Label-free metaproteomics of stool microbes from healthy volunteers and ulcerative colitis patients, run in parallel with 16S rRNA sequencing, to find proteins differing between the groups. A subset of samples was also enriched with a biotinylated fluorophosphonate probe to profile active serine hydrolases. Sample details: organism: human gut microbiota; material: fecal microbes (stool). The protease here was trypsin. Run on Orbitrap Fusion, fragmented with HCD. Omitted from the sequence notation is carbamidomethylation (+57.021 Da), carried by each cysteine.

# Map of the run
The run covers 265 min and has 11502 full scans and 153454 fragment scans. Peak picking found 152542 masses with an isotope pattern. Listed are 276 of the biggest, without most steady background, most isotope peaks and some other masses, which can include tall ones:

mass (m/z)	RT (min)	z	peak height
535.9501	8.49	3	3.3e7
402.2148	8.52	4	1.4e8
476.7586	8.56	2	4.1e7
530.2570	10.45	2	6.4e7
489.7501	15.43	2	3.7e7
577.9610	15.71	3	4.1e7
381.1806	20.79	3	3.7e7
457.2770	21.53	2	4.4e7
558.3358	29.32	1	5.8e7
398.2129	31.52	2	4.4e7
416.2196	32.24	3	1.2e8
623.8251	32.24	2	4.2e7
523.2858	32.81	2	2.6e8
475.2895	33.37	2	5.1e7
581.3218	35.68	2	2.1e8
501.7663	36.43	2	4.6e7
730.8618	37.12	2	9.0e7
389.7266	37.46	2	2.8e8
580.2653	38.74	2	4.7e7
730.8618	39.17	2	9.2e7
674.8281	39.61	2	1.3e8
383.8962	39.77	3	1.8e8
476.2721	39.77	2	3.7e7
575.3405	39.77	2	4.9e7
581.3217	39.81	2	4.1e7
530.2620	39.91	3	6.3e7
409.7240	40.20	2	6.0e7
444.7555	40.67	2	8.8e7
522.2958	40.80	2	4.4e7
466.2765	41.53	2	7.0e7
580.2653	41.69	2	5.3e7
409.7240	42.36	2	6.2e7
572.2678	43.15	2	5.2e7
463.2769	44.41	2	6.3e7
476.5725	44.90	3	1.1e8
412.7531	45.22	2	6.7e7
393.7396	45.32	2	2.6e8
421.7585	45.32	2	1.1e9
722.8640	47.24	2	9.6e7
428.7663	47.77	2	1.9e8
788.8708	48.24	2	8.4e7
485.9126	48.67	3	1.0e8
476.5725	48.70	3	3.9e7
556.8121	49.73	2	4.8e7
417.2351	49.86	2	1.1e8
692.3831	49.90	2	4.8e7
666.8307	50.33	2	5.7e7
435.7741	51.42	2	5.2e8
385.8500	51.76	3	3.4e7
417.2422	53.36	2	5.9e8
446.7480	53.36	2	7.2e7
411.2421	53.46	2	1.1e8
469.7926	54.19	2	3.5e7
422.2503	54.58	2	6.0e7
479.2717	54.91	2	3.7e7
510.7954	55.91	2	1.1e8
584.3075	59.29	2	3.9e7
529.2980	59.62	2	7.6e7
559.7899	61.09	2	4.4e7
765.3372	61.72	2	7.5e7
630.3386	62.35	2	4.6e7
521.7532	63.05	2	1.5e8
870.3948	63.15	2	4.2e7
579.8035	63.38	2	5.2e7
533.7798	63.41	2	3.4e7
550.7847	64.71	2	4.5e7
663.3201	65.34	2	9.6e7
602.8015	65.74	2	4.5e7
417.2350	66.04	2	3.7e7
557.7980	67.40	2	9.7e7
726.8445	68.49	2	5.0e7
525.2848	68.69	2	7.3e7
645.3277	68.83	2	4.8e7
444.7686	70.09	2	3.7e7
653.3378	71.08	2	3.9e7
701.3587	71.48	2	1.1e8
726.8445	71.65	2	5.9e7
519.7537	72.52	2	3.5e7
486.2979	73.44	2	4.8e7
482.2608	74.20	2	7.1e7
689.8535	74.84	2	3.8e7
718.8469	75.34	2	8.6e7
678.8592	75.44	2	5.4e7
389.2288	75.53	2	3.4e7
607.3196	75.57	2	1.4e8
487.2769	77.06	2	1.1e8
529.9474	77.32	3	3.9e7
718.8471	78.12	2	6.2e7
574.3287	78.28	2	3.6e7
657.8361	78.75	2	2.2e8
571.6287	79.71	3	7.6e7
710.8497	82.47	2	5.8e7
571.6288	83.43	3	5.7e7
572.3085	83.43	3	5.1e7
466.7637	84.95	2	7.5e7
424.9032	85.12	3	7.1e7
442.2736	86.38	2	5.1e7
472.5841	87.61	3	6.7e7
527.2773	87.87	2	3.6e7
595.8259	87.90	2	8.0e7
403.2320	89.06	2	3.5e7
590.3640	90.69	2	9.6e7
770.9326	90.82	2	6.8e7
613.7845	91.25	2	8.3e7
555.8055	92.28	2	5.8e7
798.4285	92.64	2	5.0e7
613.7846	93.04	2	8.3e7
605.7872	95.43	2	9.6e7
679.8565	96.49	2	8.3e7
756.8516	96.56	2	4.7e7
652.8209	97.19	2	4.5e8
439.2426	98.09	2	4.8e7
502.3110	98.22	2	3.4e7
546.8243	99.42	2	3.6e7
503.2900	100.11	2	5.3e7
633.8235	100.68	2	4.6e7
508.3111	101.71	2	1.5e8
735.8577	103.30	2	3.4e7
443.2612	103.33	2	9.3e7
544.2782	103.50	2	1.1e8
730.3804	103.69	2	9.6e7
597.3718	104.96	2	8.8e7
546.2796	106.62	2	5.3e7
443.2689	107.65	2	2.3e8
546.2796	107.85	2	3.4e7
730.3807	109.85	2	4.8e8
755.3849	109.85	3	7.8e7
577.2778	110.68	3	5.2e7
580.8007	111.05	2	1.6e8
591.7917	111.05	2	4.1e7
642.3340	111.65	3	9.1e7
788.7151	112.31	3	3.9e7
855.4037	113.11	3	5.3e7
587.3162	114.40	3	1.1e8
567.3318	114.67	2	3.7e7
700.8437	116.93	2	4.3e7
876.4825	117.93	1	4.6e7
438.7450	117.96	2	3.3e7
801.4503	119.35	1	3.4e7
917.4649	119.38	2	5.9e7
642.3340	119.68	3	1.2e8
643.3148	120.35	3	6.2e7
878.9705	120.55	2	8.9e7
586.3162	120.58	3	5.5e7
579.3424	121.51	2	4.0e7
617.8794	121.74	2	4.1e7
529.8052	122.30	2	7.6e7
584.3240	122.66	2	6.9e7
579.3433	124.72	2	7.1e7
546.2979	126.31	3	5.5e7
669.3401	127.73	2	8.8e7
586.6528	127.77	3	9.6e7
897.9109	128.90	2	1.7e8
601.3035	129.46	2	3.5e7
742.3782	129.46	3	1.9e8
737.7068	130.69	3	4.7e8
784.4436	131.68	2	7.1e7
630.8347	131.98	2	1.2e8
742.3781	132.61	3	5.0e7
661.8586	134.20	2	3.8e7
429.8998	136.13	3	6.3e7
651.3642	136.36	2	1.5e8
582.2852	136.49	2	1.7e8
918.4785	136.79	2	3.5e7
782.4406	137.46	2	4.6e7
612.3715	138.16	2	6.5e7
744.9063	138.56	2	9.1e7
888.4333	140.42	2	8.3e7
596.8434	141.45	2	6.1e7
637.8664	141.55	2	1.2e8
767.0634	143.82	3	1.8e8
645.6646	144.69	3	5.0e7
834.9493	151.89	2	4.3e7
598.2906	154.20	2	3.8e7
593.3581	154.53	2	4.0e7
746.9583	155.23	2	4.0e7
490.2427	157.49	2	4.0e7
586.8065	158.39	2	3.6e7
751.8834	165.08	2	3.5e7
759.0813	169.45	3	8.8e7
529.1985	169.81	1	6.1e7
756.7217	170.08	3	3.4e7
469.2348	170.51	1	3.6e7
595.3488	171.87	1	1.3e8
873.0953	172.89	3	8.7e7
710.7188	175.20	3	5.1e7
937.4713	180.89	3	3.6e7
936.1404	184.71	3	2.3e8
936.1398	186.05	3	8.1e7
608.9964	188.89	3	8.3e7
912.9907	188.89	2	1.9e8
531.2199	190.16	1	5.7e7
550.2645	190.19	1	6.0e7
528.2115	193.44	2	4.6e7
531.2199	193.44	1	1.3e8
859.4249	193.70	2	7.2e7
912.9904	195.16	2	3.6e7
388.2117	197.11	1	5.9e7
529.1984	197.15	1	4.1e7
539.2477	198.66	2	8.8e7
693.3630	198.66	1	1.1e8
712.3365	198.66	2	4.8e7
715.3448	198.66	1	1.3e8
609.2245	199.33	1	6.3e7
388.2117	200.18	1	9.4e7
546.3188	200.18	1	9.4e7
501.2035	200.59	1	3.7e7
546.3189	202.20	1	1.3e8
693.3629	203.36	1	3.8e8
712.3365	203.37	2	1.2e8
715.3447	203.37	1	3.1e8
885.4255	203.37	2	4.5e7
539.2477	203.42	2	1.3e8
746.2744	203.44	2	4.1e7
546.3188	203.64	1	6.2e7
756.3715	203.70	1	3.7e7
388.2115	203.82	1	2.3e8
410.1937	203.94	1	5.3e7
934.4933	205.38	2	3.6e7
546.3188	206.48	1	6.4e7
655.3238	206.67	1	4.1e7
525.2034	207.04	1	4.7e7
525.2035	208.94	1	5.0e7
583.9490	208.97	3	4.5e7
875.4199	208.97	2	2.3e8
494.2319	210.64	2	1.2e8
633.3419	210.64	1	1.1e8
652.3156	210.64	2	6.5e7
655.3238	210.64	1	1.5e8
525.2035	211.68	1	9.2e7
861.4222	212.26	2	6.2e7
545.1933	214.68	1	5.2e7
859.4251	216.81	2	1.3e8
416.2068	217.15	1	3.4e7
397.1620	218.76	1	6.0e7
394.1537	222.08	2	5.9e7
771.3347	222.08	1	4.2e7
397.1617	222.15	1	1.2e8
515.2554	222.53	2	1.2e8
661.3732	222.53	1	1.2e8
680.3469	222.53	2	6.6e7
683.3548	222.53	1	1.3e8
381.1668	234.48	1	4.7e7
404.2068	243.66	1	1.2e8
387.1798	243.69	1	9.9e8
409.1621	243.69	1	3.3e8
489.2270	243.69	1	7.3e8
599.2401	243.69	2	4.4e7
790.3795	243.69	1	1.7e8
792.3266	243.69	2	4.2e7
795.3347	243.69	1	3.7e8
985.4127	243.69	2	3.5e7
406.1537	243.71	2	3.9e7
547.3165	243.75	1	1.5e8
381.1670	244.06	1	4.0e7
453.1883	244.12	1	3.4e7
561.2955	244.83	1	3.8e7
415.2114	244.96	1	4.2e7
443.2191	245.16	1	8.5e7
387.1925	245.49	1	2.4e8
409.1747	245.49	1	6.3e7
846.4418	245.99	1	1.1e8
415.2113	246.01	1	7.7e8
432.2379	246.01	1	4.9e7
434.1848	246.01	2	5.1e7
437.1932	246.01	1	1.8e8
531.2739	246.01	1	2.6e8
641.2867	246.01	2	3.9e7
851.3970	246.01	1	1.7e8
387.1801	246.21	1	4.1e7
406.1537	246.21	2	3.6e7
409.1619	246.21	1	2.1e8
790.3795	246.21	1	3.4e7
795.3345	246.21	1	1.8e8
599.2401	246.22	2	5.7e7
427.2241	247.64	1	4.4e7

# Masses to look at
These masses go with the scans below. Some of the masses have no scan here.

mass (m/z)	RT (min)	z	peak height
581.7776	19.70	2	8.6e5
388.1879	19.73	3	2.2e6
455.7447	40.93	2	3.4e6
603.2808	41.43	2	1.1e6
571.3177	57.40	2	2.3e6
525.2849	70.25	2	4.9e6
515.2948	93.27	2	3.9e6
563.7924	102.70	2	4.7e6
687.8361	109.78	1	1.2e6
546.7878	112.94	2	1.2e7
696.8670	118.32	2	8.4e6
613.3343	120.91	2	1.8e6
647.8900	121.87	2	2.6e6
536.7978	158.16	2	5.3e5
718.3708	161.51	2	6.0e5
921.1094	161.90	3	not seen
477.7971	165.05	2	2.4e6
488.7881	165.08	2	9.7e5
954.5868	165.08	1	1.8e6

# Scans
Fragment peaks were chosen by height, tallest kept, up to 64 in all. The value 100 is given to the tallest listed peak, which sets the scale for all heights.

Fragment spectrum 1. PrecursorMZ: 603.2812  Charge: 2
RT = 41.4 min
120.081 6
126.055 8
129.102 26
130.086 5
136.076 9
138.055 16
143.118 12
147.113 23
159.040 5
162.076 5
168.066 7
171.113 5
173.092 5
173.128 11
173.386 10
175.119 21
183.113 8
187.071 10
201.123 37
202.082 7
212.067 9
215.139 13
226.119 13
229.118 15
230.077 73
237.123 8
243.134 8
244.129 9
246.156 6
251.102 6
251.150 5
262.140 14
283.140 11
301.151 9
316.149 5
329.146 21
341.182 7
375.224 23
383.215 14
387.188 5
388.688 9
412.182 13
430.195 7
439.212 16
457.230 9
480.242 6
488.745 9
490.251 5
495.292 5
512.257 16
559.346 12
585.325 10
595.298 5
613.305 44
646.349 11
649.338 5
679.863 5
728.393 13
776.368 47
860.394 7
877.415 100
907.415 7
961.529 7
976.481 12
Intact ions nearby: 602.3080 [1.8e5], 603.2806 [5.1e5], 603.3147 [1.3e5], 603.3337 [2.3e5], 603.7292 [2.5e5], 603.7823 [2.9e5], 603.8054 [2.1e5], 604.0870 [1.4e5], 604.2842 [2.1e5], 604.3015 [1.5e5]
Interpretation: (carb)-DAVTYTEHAR
Certainty: fairly high, 85%
Not ruled out: none of these, very low, 15%
Peaks accounted for: y1 (175.119); y2 (246.156); y3 (383.215); y4 (512.257); y5 (613.305); y6 (776.368); y6++ (388.688); y7 (877.415); y7++ (439.212); y8 (976.481); y8++ (488.745); b1 (159.040); b2 (230.077); b3 (329.146); b4 (430.195); y5-H2O (595.298); y7-NH3 (860.394); b2-H2O (212.067); b4-H2O (412.182); a2 (202.082); a3 (301.151); int(AV-CO) (143.118); int(AV) (171.113); int(VT-CO) (173.128); int(VT-H2O) (183.113); int(VT) (201.123); Imm-Y (136.076)

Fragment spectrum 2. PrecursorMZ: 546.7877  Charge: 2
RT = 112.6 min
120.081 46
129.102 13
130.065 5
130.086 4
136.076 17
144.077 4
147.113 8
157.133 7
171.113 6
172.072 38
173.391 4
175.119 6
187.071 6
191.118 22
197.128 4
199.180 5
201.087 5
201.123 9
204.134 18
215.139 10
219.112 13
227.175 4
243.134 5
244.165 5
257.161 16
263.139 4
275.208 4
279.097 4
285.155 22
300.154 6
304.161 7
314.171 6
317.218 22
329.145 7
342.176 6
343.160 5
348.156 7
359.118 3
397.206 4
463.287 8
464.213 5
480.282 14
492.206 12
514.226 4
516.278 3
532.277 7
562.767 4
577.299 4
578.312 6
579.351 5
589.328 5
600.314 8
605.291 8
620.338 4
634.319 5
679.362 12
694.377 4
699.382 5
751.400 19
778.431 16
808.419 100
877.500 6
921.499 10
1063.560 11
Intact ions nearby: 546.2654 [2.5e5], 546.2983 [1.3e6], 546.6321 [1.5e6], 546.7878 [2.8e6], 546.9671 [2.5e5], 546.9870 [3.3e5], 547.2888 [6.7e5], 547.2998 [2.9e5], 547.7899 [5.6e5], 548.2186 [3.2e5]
Interpretation: (carb)-GALGGDVYLGK
Certainty: fairly high, 85%
Not ruled out: none of these, very low, 15%
Peaks accounted for: y1 (147.113); y2 (204.134); y3 (317.218); y4 (480.282); y5 (579.351); y6 (694.377); y7 (751.400); y8 (808.419); y9 (921.499); b2 (172.072); b3 (285.155); b4 (342.176); b6 (514.226); y1-H2O (129.102); y1-NH3 (130.086); a2 (144.077); a3 (257.161); int(LG) (171.113); int(VY) (263.139); int(GGDV) (329.145); int(LGGD) (343.160); Imm-Y (136.076)

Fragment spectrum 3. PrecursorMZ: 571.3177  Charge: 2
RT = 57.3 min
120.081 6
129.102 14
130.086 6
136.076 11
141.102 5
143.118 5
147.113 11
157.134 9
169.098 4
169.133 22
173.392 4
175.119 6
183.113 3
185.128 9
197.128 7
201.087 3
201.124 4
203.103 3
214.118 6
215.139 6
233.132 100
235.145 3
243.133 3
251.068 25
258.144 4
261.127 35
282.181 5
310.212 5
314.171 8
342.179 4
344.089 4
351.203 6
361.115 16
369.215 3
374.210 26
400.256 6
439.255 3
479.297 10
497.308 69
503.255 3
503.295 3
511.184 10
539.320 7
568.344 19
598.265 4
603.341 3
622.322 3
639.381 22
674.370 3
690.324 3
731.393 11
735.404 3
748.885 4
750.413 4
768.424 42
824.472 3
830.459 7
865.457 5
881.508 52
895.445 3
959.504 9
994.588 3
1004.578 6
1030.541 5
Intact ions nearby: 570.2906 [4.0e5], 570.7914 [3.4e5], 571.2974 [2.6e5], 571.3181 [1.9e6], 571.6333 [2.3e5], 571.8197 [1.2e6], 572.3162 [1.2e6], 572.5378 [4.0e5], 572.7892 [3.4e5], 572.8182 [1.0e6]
Interpretation: M(ox)IIEAAPPGVK
Certainty: high, 99%
Peaks accounted for: y1 (147.113); y4 (400.256); y5 (497.308); y6 (568.344); y7 (639.381); y8 (768.424); y9 (881.508); y10 (994.588); b2 (261.127); b3 (374.210); b4 (503.255); y1-H2O (129.102); y1-NH3 (130.086); y8-H2O (750.413); b2-CH4SO (197.128); b3-CH4SO (310.212); b4-CH4SO (439.255); a2 (233.132); precursor-CH4SO++ (539.320); int(AP-CO) (141.102); int(AP) (169.098); int(EA) (201.087); int(IE-CO) (215.139); int(IE) (243.133); int(IEA) (314.171); int(PPGV) (351.203)

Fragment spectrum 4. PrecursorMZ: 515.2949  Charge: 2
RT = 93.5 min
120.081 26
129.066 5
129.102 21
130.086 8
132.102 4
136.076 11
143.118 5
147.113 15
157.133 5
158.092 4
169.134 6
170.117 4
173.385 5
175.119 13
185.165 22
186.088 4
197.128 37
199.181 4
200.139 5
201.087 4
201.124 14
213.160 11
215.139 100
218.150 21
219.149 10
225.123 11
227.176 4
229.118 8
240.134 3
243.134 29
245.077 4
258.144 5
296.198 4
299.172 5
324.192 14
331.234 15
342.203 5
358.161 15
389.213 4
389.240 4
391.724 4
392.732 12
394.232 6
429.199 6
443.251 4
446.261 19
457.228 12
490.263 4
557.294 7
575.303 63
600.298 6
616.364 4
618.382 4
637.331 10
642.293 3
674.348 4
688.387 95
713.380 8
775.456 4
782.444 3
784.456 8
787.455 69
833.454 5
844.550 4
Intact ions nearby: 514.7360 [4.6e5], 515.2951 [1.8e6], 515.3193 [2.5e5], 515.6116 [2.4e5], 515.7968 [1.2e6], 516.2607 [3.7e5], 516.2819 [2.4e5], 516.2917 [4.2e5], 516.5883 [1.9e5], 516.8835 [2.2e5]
Interpretation: EIVLEDIAK
Certainty: high, 99%
Peaks accounted for: y1 (147.113); y2 (218.150); y3 (331.234); y4 (446.261); y5 (575.303); y6 (688.387); y7 (787.455); y7++ (394.232); b2 (243.134); b3 (342.203); y1-H2O (129.102); y1-NH3 (130.086); y2-H2O (200.139); y2-NH3 (201.124); y5-H2O (557.294); b2-H2O (225.123); b3-H2O (324.192); a2 (215.139); int(IV-CO) (185.165); int(IV) (213.160); int(DI) (229.118); int(ED) (245.077); int(LED) (358.161); int(EDIA) (429.199); int(VLED) (457.228)

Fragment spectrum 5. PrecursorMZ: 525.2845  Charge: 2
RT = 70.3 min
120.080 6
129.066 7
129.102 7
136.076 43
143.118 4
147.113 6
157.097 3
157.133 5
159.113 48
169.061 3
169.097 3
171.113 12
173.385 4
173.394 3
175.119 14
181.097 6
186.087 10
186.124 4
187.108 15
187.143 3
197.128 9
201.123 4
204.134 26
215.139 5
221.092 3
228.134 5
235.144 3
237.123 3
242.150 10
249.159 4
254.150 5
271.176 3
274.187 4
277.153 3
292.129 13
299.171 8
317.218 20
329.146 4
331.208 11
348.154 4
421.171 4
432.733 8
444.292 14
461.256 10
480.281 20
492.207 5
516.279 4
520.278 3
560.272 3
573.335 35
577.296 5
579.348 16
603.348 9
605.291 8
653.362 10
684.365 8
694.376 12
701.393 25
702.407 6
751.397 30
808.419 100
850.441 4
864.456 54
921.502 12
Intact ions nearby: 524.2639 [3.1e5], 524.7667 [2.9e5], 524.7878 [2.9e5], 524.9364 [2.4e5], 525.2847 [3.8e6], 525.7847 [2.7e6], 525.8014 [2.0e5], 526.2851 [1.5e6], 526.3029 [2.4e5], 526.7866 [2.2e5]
Relative to scan 2, this peptide measures about 43.01 Da lighter. The peaks in common include that scan's y2, y3, y4, y5, y6, y7, y8 and y9. Moved by the same mass: scan 2's b2 to 129.066, b3 to 242.150, b4 to 299.171.
Interpretation: GALGGDVYLGK
Certainty: high, 99%
Peaks accounted for: y1 (147.113); y2 (204.134); y3 (317.218); y4 (480.281); y5 (579.348); y6 (694.376); y7 (751.397); y8 (808.419); y9 (921.502); y9++ (461.256); b2 (129.066); b3 (242.150); b4 (299.171); y1-H2O (129.102); y2-H2O (186.124); y2-NH3 (187.108); a4 (271.176); precursor-H2O++ (516.279); int(LG-CO) (143.118); int(LG) (171.113); int(LGG) (228.134); int(YL-CO) (249.159); int(YL) (277.153); int(GGDV) (329.146); Imm-Y (136.076)

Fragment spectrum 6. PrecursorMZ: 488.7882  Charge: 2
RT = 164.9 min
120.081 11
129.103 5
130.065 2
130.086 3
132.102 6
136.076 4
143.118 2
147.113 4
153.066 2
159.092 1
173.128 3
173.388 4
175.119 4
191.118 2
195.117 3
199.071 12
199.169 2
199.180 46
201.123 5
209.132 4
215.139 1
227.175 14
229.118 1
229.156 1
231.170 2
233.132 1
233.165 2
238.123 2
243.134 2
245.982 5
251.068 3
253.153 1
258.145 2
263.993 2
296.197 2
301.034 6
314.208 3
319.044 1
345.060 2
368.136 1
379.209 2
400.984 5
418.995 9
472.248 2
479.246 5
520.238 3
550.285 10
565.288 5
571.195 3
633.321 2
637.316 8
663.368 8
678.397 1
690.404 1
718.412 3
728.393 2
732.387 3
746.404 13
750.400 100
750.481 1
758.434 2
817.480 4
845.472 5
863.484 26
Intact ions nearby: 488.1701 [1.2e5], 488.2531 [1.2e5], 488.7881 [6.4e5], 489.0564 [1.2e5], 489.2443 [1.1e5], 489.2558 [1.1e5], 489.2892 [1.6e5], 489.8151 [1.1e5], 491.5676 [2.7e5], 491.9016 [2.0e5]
Interpretation: ILSLAPEVL, carrying a sodium ion in place of a proton (+21.982 Da) at an undetermined site
Certainty: fairly high, 90%
Peaks accounted for: y1 (132.102); y2 (231.170); y4 (479.246); y5 (550.285); y6 (663.368); y7 (750.400); y8 (863.484); b2 (227.175); b3 (314.208); b7 (746.404); b8 (845.472); y7-H2O (732.387); b3-H2O (296.197); b7-H2O (728.393); a2 (199.180); a7 (718.412); a8 (817.480); int(LS-CO) (173.128); int(LS) (201.123)

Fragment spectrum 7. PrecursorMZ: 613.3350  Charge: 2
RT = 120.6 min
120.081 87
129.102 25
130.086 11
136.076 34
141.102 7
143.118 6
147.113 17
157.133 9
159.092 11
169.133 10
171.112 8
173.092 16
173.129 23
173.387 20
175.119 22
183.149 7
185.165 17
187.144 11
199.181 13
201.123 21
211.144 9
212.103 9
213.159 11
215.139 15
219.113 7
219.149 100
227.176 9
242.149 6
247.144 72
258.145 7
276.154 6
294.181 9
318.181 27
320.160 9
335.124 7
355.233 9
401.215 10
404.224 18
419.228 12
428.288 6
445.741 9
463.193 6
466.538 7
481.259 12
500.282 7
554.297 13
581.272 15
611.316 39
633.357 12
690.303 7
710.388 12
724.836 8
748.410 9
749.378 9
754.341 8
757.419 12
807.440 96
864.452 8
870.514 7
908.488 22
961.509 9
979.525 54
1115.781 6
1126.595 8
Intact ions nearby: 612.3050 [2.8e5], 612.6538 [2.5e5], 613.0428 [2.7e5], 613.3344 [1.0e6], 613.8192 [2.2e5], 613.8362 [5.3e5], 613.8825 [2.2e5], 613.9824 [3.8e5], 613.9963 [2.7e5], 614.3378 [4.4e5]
Interpretation: VFATPVGPYFK
Certainty: high, 99%
Peaks accounted for: y1 (147.113); y2 (294.181); y4 (554.297); y5 (611.316); y6 (710.388); y7 (807.440); y7++ (404.224); y8 (908.488); y9 (979.525); y10 (1126.595); b2 (247.144); b3 (318.181); b4 (419.228); y1-H2O (129.102); y1-NH3 (130.086); y8-H2O++ (445.741); y9-H2O (961.509); y9-H2O++ (481.259); b4-H2O (401.215); a2 (219.149); int(AT) (173.092); int(FA) (219.113); int(FAT) (320.160); Imm-F (120.081); Imm-Y (136.076)

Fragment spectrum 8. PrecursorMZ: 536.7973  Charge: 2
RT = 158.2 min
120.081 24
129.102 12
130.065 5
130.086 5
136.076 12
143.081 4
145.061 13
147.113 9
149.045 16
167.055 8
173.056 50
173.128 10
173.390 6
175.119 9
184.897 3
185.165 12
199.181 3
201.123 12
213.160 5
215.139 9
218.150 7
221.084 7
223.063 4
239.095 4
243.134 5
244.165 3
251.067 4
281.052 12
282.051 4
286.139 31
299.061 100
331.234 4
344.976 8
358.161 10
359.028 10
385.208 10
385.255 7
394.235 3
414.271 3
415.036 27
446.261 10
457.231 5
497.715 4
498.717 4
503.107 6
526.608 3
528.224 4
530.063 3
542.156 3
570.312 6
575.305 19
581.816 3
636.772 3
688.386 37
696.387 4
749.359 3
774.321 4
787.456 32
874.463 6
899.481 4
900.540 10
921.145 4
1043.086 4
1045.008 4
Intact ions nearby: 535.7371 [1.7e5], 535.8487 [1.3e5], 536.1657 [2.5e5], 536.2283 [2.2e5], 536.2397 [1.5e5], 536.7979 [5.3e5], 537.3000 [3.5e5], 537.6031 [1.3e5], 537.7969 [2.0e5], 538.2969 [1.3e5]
Against scan 4, this peptide measures about 43.00 Da heavier. Recurring here: that scan's y1, y2, y3, y4, y5, y6, y7 and y7++. Moved by the same mass: scan 4's b2 to 286.139, b3 to 385.208.
Interpretation: (carb)-EIVLEDIAK
Certainty: fairly high, 90%
Peaks accounted for: y1 (147.113); y2 (218.150); y3 (331.234); y4 (446.261); y5 (575.305); y6 (688.386); y7 (787.456); y7++ (394.235); y8 (900.540); b1 (173.056); b2 (286.139); b3 (385.208); y1-H2O (129.102); y1-NH3 (130.086); y2-NH3 (201.123); a1 (145.061); int(LED) (358.161); int(VLED) (457.231)

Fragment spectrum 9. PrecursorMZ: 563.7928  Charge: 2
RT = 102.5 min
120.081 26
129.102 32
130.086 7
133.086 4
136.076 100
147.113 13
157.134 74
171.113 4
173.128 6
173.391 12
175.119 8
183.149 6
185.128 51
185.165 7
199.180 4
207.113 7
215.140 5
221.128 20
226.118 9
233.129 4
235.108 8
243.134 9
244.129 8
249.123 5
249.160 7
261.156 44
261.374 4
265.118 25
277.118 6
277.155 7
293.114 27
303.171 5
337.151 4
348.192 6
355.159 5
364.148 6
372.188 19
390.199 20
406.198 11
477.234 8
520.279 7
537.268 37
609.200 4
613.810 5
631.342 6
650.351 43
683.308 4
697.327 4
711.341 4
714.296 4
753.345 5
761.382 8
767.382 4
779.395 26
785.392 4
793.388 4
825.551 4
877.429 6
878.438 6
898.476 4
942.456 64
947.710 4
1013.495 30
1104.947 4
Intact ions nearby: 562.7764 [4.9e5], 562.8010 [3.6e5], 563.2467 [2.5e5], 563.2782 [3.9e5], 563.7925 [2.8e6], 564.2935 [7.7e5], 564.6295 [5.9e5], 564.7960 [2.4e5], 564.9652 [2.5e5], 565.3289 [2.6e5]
Interpretation: LAYELFENK
Certainty: high, 99%
Peaks accounted for: y1 (147.113); y2 (261.156); y3 (390.199); y4 (537.268); y5 (650.351); y6 (779.395); y7 (942.456); y8 (1013.495); b2 (185.128); b3 (348.192); b4 (477.234); y1-H2O (129.102); y1-NH3 (130.086); y2-NH3 (244.129); y3-H2O (372.188); y6-H2O (761.382); a2 (157.134); int(AY-CO) (207.113); int(EL-CO) (215.140); int(AY) (235.108); int(EL) (243.134); int(FE-CO) (249.123); int(YE-CO) (265.118); int(FE) (277.118); int(YE) (293.114); int(AYE) (364.148); int(YEL) (406.198); Imm-F (120.081); Imm-Y (136.076)

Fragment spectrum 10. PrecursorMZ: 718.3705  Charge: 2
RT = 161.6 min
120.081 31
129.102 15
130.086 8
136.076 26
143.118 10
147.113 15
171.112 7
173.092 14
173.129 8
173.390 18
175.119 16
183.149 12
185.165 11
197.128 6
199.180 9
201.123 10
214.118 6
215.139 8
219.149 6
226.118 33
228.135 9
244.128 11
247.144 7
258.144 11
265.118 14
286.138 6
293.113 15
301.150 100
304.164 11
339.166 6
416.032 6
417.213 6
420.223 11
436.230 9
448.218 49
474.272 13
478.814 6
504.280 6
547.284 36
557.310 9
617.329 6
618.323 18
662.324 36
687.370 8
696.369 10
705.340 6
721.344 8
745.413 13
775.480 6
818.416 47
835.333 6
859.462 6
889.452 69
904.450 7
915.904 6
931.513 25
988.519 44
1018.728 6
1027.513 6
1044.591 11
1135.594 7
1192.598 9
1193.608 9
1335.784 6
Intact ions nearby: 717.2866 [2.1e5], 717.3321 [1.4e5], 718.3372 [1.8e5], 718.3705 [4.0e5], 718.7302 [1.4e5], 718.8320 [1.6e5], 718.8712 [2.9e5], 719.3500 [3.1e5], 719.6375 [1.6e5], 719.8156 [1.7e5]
Interpretation: (carb)-TVGFVAVGPEGGFR
Certainty: fairly high, 90%
Peaks accounted for: y1 (175.119); y4 (436.230); y6 (662.324); y8 (818.416); y9 (889.452); y10 (988.519); y11 (1135.594); b2 (244.128); b3 (301.150); b4 (448.218); b5 (547.284); b6 (618.323); b2-H2O (226.118); a4 (420.223); int(VA-CO) (143.118); int(VA) (171.112); int(FV-CO) (219.149); int(AVG) (228.135); int(FV) (247.144); int(VGF) (304.164); Imm-F (120.081)

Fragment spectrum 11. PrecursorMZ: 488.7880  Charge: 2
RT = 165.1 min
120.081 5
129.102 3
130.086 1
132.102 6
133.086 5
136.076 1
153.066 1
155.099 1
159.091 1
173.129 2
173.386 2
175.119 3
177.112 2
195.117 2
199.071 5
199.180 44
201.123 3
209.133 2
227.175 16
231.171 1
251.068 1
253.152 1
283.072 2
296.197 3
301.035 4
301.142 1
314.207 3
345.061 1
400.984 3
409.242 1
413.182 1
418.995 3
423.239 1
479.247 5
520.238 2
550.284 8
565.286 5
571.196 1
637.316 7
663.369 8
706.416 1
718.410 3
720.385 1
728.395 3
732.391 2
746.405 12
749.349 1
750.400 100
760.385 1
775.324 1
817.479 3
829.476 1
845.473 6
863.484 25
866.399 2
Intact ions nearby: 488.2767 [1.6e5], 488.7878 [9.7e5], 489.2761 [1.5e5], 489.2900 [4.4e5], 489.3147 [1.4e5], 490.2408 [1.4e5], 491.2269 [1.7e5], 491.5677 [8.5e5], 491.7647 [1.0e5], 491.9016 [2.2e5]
Same precursor as scan 6 and at about the same time. The peaks in common include that scan's b8, y1, y2, y4, y5, y6, y7 and y8.
Interpretation: ILSLAPEVL with a sodium ion in place of a proton (+21.982 Da) (unlocalised)
Certainty: fairly high, 90%
Peaks accounted for: y1 (132.102); y2 (231.171); y4 (479.247); y5 (550.284); y6 (663.369); y7 (750.400); y8 (863.484); b2 (227.175); b3 (314.207); b7 (746.405); b8 (845.473); y7-H2O (732.391); b3-H2O (296.197); b7-H2O (728.395); a2 (199.180); a7 (718.410); a8 (817.479); int(LS-CO) (173.129); int(LS) (201.123)

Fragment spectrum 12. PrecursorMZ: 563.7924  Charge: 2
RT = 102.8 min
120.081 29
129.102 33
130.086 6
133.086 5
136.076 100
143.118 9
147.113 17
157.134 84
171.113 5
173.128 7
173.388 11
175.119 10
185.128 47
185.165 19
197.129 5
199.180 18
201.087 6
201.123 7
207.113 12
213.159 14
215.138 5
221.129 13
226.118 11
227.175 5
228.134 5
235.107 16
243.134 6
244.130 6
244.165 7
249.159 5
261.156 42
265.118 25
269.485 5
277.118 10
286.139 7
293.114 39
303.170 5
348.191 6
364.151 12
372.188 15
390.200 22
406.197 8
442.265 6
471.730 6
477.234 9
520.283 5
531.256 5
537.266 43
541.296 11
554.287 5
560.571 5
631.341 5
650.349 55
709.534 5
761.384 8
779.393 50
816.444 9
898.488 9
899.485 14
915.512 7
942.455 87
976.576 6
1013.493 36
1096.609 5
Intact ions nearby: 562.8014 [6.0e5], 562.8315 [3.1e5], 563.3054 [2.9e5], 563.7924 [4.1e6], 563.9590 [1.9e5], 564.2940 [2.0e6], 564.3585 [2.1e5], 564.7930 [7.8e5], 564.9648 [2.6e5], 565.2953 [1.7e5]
The same precursor as scan 9 and at about the same time. Recurring here: scan 9's y1, y2, y3, y4, y5, y6, y7 and y8.
Interpretation: LAYELFENK
Certainty: high, 99%
Peaks accounted for: y1 (147.113); y2 (261.156); y3 (390.200); y4 (537.266); y5 (650.349); y6 (779.393); y7 (942.455); y7++ (471.730); y8 (1013.493); b2 (185.128); b3 (348.191); b4 (477.234); y1-H2O (129.102); y1-NH3 (130.086); y2-NH3 (244.130); y3-H2O (372.188); y6-H2O (761.384); a2 (157.134); int(AY-CO) (207.113); int(EL-CO) (215.138); int(AY) (235.107); int(EL) (243.134); int(YE-CO) (265.118); int(FE) (277.118); int(YE) (293.114); int(AYE) (364.151); int(YEL) (406.197); Imm-F (120.081); Imm-Y (136.076)

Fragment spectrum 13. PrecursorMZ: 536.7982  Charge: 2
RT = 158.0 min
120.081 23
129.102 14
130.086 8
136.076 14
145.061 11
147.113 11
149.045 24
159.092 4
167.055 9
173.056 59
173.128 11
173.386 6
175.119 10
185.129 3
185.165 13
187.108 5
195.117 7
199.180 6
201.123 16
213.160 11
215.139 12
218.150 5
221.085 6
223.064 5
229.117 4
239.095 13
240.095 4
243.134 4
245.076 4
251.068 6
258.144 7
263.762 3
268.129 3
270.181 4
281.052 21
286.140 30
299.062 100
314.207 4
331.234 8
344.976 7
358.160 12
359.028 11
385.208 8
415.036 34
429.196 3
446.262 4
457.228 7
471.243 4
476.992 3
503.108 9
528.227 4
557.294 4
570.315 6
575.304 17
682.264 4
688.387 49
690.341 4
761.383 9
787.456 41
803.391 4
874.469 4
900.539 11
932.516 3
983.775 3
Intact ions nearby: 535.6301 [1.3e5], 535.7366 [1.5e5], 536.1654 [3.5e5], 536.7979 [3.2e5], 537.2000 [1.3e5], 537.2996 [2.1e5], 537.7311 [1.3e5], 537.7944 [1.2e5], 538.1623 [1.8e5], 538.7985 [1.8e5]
Same precursor as scan 8 and at about the same time. Recurring here: that scan's y1, y2, y3, y4, y5, y6, y7 and y8.
Interpretation: (carb)-EIVLEDIAK
Certainty: fairly high, 90%
Peaks accounted for: y1 (147.113); y2 (218.150); y3 (331.234); y4 (446.262); y5 (575.304); y6 (688.387); y7 (787.456); y8 (900.539); b1 (173.056); b2 (286.140); b3 (385.208); y1-H2O (129.102); y1-NH3 (130.086); y2-NH3 (201.123); y3-NH3 (314.207); y5-H2O (557.294); b2-H2O (268.129); a1 (145.061); a2 (258.144); int(LED) (358.160); int(EDIA) (429.196); int(VLED) (457.228); int(LEDI) (471.243)

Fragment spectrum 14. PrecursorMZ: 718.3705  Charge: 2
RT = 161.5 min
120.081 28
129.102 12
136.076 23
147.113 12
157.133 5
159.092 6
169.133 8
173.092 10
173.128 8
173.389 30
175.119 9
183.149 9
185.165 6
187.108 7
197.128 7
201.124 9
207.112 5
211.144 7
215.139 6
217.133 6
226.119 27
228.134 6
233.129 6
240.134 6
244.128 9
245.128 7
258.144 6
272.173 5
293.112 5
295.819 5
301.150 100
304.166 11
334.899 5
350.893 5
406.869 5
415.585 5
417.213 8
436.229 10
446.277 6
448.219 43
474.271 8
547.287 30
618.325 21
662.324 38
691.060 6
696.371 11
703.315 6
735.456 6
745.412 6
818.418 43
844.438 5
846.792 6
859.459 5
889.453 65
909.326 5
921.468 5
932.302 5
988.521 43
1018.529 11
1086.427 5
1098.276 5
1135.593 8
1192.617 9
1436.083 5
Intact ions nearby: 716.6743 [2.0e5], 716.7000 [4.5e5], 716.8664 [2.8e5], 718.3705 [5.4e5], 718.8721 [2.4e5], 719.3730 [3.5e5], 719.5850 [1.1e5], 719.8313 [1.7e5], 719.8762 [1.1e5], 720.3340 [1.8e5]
Same precursor as scan 10 and at about the same time. Shared peaks include scan 10's b6, y1, y4, y6, y8, y9, y10 and y11.
Interpretation: (carb)-TVGFVAVGPEGGFR
Certainty: fairly high, 90%
Peaks accounted for: y1 (175.119); y4 (436.229); y6 (662.324); y8 (818.418); y9 (889.453); y10 (988.521); y11 (1135.593); y12 (1192.617); b2 (244.128); b3 (301.150); b4 (448.219); b5 (547.287); b6 (618.325); b2-H2O (226.119); int(AVG) (228.134); int(VGF) (304.166); Imm-F (120.081)

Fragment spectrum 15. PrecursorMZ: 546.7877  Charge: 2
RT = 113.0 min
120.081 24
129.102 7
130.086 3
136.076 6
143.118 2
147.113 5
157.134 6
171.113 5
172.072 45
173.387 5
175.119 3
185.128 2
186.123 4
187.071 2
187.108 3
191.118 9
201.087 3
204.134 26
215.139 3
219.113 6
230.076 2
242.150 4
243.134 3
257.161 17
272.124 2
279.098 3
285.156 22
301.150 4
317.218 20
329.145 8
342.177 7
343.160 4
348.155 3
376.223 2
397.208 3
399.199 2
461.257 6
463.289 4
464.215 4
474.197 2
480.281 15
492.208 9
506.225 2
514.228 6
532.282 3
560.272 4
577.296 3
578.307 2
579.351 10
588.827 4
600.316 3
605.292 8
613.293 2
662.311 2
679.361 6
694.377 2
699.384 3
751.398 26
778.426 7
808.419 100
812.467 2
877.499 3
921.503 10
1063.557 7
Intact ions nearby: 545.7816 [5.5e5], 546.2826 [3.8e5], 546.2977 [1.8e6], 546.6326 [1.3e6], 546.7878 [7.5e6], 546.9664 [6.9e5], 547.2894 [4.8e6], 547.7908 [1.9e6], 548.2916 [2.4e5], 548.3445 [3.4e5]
The same precursor as scan 2 and at about the same time. Shared peaks include that scan's y2, y3, y4, y5, y6, y7, y8 and y9.
Interpretation: (carb)-GALGGDVYLGK
Certainty: fairly high, 90%
Peaks accounted for: y1 (147.113); y2 (204.134); y3 (317.218); y4 (480.281); y5 (579.351); y6 (694.377); y7 (751.398); y8 (808.419); y9 (921.503); y9++ (461.257); b2 (172.072); b3 (285.156); b4 (342.177); b5 (399.199); b6 (514.228); b7 (613.293); y1-H2O (129.102); y1-NH3 (130.086); y2-H2O (186.123); y2-NH3 (187.108); a3 (257.161); int(LG-CO) (143.118); int(AL-CO) (157.134); int(LG) (171.113); int(AL) (185.128); int(GGD) (230.076); int(ALG) (242.150); int(GDV) (272.124); int(GGDV) (329.145); int(LGGD) (343.160); int(VYL) (376.223); Imm-Y (136.076)

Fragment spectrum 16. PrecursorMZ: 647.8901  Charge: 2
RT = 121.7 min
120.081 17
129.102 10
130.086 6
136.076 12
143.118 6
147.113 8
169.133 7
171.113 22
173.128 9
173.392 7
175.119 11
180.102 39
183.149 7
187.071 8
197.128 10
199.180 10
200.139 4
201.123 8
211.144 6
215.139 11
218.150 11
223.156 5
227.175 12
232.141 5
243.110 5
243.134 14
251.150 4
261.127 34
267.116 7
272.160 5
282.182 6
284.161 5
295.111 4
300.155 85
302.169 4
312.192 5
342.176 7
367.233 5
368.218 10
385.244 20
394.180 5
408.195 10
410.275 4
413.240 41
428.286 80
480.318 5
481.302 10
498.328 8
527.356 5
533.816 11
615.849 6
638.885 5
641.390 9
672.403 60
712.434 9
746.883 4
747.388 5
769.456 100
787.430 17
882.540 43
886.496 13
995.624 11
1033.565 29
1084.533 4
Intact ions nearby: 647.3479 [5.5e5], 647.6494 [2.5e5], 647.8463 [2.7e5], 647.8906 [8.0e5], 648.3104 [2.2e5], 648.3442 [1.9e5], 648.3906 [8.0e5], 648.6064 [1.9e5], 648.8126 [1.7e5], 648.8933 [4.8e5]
Interpretation: LGELLGANVPLAK
Certainty: high, 99%
Peaks accounted for: y1 (147.113); y2 (218.150); y4 (428.286); y5 (527.356); y7 (712.434); y8 (769.456); y9 (882.540); y10 (995.624); b2 (171.113); b3 (300.155); b4 (413.240); y1-H2O (129.102); y1-NH3 (130.086); y2-H2O (200.139); y2-NH3 (201.123); y4-H2O (410.275); a2 (143.118); a3 (272.160); a4 (385.244); precursor-H2O++ (638.885); int(VP-CO) (169.133); int(PL-CO) (183.149); int(GE) (187.071); int(VP) (197.128); int(LL-CO) (199.180); int(PL) (211.144); int(EL-CO) (215.139); int(LL) (227.175); int(GAN) (243.110); int(EL) (243.134); int(PLA) (282.182); int(GANV) (342.176)

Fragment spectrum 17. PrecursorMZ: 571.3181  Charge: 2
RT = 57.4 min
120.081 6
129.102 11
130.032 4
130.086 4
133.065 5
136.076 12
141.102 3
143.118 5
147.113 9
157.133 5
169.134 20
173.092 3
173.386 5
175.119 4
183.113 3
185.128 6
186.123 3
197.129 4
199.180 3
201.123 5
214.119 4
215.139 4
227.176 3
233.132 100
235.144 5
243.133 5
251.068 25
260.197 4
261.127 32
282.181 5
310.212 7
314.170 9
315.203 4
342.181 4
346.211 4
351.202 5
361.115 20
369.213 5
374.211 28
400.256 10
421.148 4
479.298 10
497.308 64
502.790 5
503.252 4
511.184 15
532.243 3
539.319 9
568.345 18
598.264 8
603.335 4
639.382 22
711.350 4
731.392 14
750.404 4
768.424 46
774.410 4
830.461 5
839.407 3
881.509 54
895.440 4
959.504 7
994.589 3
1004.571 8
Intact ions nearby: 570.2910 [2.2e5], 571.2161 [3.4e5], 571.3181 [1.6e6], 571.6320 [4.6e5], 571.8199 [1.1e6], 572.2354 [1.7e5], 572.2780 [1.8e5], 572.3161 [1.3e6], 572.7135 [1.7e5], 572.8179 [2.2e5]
The same precursor as scan 3 and at about the same time. The peaks in common include that scan's y1, y4, y5, y6, y7, y8, y9 and y10.
Interpretation: M(ox)IIEAAPPGVK
Certainty: high, 99%
Peaks accounted for: y1 (147.113); y4 (400.256); y5 (497.308); y6 (568.345); y7 (639.382); y8 (768.424); y9 (881.509); y10 (994.589); b2 (261.127); b3 (374.211); b4 (503.252); y1-H2O (129.102); y1-NH3 (130.086); b2-CH4SO (197.129); b3-CH4SO (310.212); a2 (233.132); precursor-CH4SO++ (539.319); int(II-CO) (199.180); int(IE-CO) (215.139); int(II) (227.176); int(IE) (243.133); int(IEA) (314.170); int(PPGV) (351.202)

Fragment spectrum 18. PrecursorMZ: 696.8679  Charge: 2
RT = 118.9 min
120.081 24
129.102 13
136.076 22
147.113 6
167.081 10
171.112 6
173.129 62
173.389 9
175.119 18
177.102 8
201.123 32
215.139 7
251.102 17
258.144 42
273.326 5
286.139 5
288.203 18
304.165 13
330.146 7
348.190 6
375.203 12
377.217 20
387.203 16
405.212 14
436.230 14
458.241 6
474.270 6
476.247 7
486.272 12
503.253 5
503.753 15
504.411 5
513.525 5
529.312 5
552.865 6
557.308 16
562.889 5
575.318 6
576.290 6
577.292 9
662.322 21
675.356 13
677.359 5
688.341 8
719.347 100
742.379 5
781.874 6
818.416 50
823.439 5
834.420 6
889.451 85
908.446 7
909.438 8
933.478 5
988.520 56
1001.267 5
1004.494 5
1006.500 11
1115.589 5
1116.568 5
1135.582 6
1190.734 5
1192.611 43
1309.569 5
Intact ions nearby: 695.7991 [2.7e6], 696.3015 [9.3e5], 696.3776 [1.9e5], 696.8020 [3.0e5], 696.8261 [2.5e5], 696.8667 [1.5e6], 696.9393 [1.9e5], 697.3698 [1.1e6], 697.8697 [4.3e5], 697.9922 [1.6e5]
Against scan 10, this peptide measures about 43.01 Da lighter. The peaks in common include that scan's y1, y4, y6, y8, y9, y10 and y11. Shifted by that mass: scan 10's b2 to 201.123, b3 to 258.144, b4 to 405.212, b6 to 575.318.
Interpretation: TVGFVAVGPEGGFR
Certainty: high, 99%
Peaks accounted for: y1 (175.119); y4 (436.230); y6 (662.322); y7 (719.347); y8 (818.416); y9 (889.451); y10 (988.520); y11 (1135.582); y12 (1192.611); b2 (201.123); b3 (258.144); b4 (405.212); b6 (575.318); b4-H2O (387.203); b5-H2O (486.272); b6-H2O (557.308); a2 (173.129); a4 (377.217); int(VA) (171.112); int(VGF) (304.165); int(GFVA) (375.203); Imm-F (120.081)

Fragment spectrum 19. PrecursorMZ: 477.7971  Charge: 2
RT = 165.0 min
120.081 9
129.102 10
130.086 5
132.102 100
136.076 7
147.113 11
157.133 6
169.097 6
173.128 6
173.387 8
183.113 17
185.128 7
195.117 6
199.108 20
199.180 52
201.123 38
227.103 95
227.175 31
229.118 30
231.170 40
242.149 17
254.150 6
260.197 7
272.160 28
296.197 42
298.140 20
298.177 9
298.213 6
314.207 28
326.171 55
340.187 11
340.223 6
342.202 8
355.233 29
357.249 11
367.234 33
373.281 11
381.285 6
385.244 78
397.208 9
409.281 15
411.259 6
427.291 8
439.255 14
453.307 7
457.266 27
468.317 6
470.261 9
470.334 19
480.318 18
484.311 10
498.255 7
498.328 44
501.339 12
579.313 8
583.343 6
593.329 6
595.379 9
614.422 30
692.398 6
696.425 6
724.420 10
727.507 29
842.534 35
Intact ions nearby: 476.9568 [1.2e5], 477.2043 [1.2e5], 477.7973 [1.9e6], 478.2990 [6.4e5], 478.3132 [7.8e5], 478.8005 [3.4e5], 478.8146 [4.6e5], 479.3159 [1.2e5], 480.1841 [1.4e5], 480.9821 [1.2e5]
Against scan 11, this peptide measures about 21.98 Da lighter. The peaks in common include scan 11's b2, b3, y1 and y2. Shifted by that mass: scan 11's b7 to 724.420, y4 to 457.266.
Interpretation: ILSLAPEVL
Certainty: high, 99%
Peaks accounted for: y1 (132.102); y2 (231.170); y4 (457.266); b2 (227.175); b3 (314.207); b4 (427.291); b5 (498.328); b6 (595.379); b7 (724.420); y3-H2O (342.202); y4-H2O (439.255); b3-H2O (296.197); b4-H2O (409.281); b5-H2O (480.318); a2 (199.180); a5 (470.334); int(SLA-H2O) (254.150); int(SLA) (272.160); int(APE) (298.140); int(PEV) (326.171); int(LSLA) (385.244); int(APEV) (397.208)
Probably co-isolated: LDILQILK, 2+, precursor 478.31. Ions: y1 (147.113); b2 (229.118); y2 (260.197); y3 (373.281); y4 (501.339); b5 (583.343); y5 (614.422); b6 (696.425); y6 (727.507); y7 (842.534)

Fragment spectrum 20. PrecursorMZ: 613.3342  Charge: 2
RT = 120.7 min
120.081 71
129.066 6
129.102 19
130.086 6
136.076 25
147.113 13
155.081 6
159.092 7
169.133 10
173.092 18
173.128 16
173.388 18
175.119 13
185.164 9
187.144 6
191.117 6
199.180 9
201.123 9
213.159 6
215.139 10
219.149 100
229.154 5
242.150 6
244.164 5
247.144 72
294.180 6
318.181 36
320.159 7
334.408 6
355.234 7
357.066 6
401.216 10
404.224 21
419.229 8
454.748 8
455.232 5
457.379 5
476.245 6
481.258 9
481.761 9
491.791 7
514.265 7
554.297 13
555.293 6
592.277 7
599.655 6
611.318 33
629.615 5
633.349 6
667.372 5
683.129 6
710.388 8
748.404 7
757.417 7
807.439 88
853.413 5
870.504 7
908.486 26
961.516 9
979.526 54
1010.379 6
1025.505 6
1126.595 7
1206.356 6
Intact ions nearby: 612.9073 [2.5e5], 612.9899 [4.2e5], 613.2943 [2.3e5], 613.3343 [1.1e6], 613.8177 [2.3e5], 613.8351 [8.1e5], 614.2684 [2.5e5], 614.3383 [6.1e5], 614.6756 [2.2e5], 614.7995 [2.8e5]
Same precursor as scan 7 and at about the same time. The peaks in common include that scan's y4, y5, y6, y7, y7++, y8, y9 and y10.
Interpretation: VFATPVGPYFK
Certainty: high, 99%
Peaks accounted for: y1 (147.113); y2 (294.180); y4 (554.297); y5 (611.318); y6 (710.388); y7 (807.439); y7++ (404.224); y8 (908.486); y8++ (454.748); y9 (979.526); y10 (1126.595); b2 (247.144); b3 (318.181); b4 (419.229); y1-H2O (129.102); y1-NH3 (130.086); y9-H2O (961.516); y9-H2O++ (481.258); b4-H2O (401.216); a2 (219.149); int(GP) (155.081); int(AT) (173.092); int(FAT) (320.159); int(PVGPY) (514.265); Imm-F (120.081); Imm-Y (136.076); y9-H2O++ isotope (481.761)

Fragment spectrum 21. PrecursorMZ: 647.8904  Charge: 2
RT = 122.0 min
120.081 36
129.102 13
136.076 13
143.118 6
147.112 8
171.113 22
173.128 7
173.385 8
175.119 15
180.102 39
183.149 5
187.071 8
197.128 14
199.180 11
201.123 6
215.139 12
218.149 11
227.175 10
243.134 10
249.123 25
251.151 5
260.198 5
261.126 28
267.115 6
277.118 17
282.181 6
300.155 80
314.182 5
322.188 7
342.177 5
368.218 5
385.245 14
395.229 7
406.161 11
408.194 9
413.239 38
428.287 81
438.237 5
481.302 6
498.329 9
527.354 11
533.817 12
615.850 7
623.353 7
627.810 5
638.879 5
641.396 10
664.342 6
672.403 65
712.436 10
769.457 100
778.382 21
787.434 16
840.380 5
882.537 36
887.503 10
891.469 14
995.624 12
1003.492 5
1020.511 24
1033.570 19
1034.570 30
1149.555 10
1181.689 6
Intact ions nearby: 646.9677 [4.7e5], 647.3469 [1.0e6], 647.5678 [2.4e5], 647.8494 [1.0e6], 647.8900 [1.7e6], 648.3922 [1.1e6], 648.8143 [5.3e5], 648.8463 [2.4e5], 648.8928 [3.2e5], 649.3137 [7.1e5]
Same precursor as scan 16 and at about the same time. The peaks in common include scan 16's y1, y2, y4, y5, y7, y8, y9 and y10.
Interpretation: LGELLGANVPLAK
Certainty: high, 99%
Peaks accounted for: y1 (147.112); y2 (218.149); y4 (428.287); y5 (527.354); y6 (641.396); y7 (712.436); y8 (769.457); y9 (882.537); y10 (995.624); y12 (1181.689); b2 (171.113); b3 (300.155); b4 (413.239); y1-H2O (129.102); y2-NH3 (201.123); b4-H2O (395.229); a2 (143.118); a4 (385.245); precursor-H2O++ (638.879); int(GE) (187.071); int(VP) (197.128); int(LL-CO) (199.180); int(EL-CO) (215.139); int(LL) (227.175); int(EL) (243.134); int(PLA) (282.181); int(GANV) (342.177)
Probably co-isolated: IM(ox)FVDPSLTVR, 2+, precursor 647.35. Ions: y1 (175.119); b2 (261.126); b3 (408.194); y6 (672.403); y7 (787.434); b9 (1020.511); y9 (1033.570)

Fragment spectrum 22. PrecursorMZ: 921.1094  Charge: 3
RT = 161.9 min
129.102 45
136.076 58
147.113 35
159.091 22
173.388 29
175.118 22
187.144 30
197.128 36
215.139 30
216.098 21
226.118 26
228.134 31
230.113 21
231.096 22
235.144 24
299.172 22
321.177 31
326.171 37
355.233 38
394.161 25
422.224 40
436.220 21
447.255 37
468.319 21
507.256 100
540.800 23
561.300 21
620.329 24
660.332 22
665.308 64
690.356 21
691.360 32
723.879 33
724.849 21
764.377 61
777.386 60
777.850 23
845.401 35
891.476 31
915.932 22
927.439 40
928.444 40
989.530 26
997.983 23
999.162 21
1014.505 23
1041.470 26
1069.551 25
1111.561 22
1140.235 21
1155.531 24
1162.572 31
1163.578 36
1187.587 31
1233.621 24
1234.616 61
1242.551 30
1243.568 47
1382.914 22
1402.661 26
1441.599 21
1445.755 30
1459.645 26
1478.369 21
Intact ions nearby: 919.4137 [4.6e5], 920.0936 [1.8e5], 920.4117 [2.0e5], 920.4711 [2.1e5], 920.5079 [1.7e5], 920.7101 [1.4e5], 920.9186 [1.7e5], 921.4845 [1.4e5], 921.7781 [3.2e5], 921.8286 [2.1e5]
Interpretation: LTEYLGQLASQVSESNNYVDQTSSK
Certainty: high, 99%
Peaks accounted for: y1 (147.113); y3 (321.177); y4 (422.224); y6 (665.308); y7 (764.377); y8 (927.439); y10 (1155.531); y11 (1242.551); b2 (215.139); b5 (620.329); b9 (989.530); y1-H2O (129.102); y13-NH3 (1441.599); b2-H2O (197.128); b3-H2O (326.171); b11-NH3 (1187.587); a2 (187.144); int(LGQ) (299.172); int(TEY) (394.161); Imm-Y (136.076); y8 isotope (928.444)

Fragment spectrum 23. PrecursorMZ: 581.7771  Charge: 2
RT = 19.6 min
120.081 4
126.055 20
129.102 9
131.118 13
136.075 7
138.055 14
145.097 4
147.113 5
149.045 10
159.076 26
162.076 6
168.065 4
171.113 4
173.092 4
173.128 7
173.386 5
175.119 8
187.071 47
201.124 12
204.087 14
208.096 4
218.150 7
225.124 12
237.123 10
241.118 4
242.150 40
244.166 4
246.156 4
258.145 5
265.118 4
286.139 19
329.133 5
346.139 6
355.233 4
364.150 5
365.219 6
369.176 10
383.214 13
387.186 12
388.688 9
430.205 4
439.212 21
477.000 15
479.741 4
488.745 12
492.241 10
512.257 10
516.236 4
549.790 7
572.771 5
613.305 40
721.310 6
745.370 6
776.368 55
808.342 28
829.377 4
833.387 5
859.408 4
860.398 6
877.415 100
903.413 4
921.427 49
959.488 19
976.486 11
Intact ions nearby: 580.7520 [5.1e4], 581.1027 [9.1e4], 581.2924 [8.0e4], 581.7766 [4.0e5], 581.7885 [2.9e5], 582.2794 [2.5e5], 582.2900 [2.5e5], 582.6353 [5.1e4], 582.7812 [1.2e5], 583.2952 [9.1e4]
Relative to scan 1, the neutral mass is about 43.01 Da lighter. Recurring here: scan 1's y4, y5, y6, y6++, y7, y7++, y8 and y8++. Shifted by that mass: that scan's b2 to 187.071, b3 to 286.139, b4 to 387.186.
Interpretation: DAVTYTEHAR
Certainty: high, 99%
Peaks accounted for: y1 (175.119); y2 (246.156); y3 (383.214); y4 (512.257); y5 (613.305); y6 (776.368); y6++ (388.688); y7 (877.415); y7++ (439.212); y8 (976.486); y8++ (488.745); b2 (187.071); b3 (286.139); b4 (387.186); y7-H2O (859.408); y7-H2O++ (430.205); y8-H2O++ (479.741); b4-H2O (369.176); a2 (159.076); a3 (258.145); precursor-H2O++ (572.771); int(AV) (171.113); int(VT-CO) (173.128); int(VT) (201.124); int(TY-CO) (237.123); int(TY) (265.118); Imm-Y (136.075)

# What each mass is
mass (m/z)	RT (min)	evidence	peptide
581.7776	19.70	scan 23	DAVTYTEHAR
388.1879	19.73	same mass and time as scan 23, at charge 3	DAVTYTEHAR
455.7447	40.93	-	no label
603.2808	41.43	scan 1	(carb)-DAVTYTEHAR
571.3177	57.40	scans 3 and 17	M(ox)IIEAAPPGVK
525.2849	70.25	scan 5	GALGGDVYLGK
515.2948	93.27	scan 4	EIVLEDIAK
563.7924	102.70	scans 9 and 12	LAYELFENK
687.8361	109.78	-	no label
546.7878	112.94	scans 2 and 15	(carb)-GALGGDVYLGK
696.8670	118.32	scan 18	TVGFVAVGPEGGFR
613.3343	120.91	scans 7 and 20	VFATPVGPYFK
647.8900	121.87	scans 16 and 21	LGELLGANVPLAK
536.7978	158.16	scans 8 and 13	(carb)-EIVLEDIAK
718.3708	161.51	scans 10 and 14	(carb)-TVGFVAVGPEGGFR
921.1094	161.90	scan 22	LTEYLGQLASQVSESNNYVDQTSSK
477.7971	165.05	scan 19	ILSLAPEVL
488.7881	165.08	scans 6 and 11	ILSLAPEVL with a sodium ion in place of a proton (+21.982 Da); the site is not settled
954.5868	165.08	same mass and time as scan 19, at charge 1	ILSLAPEVL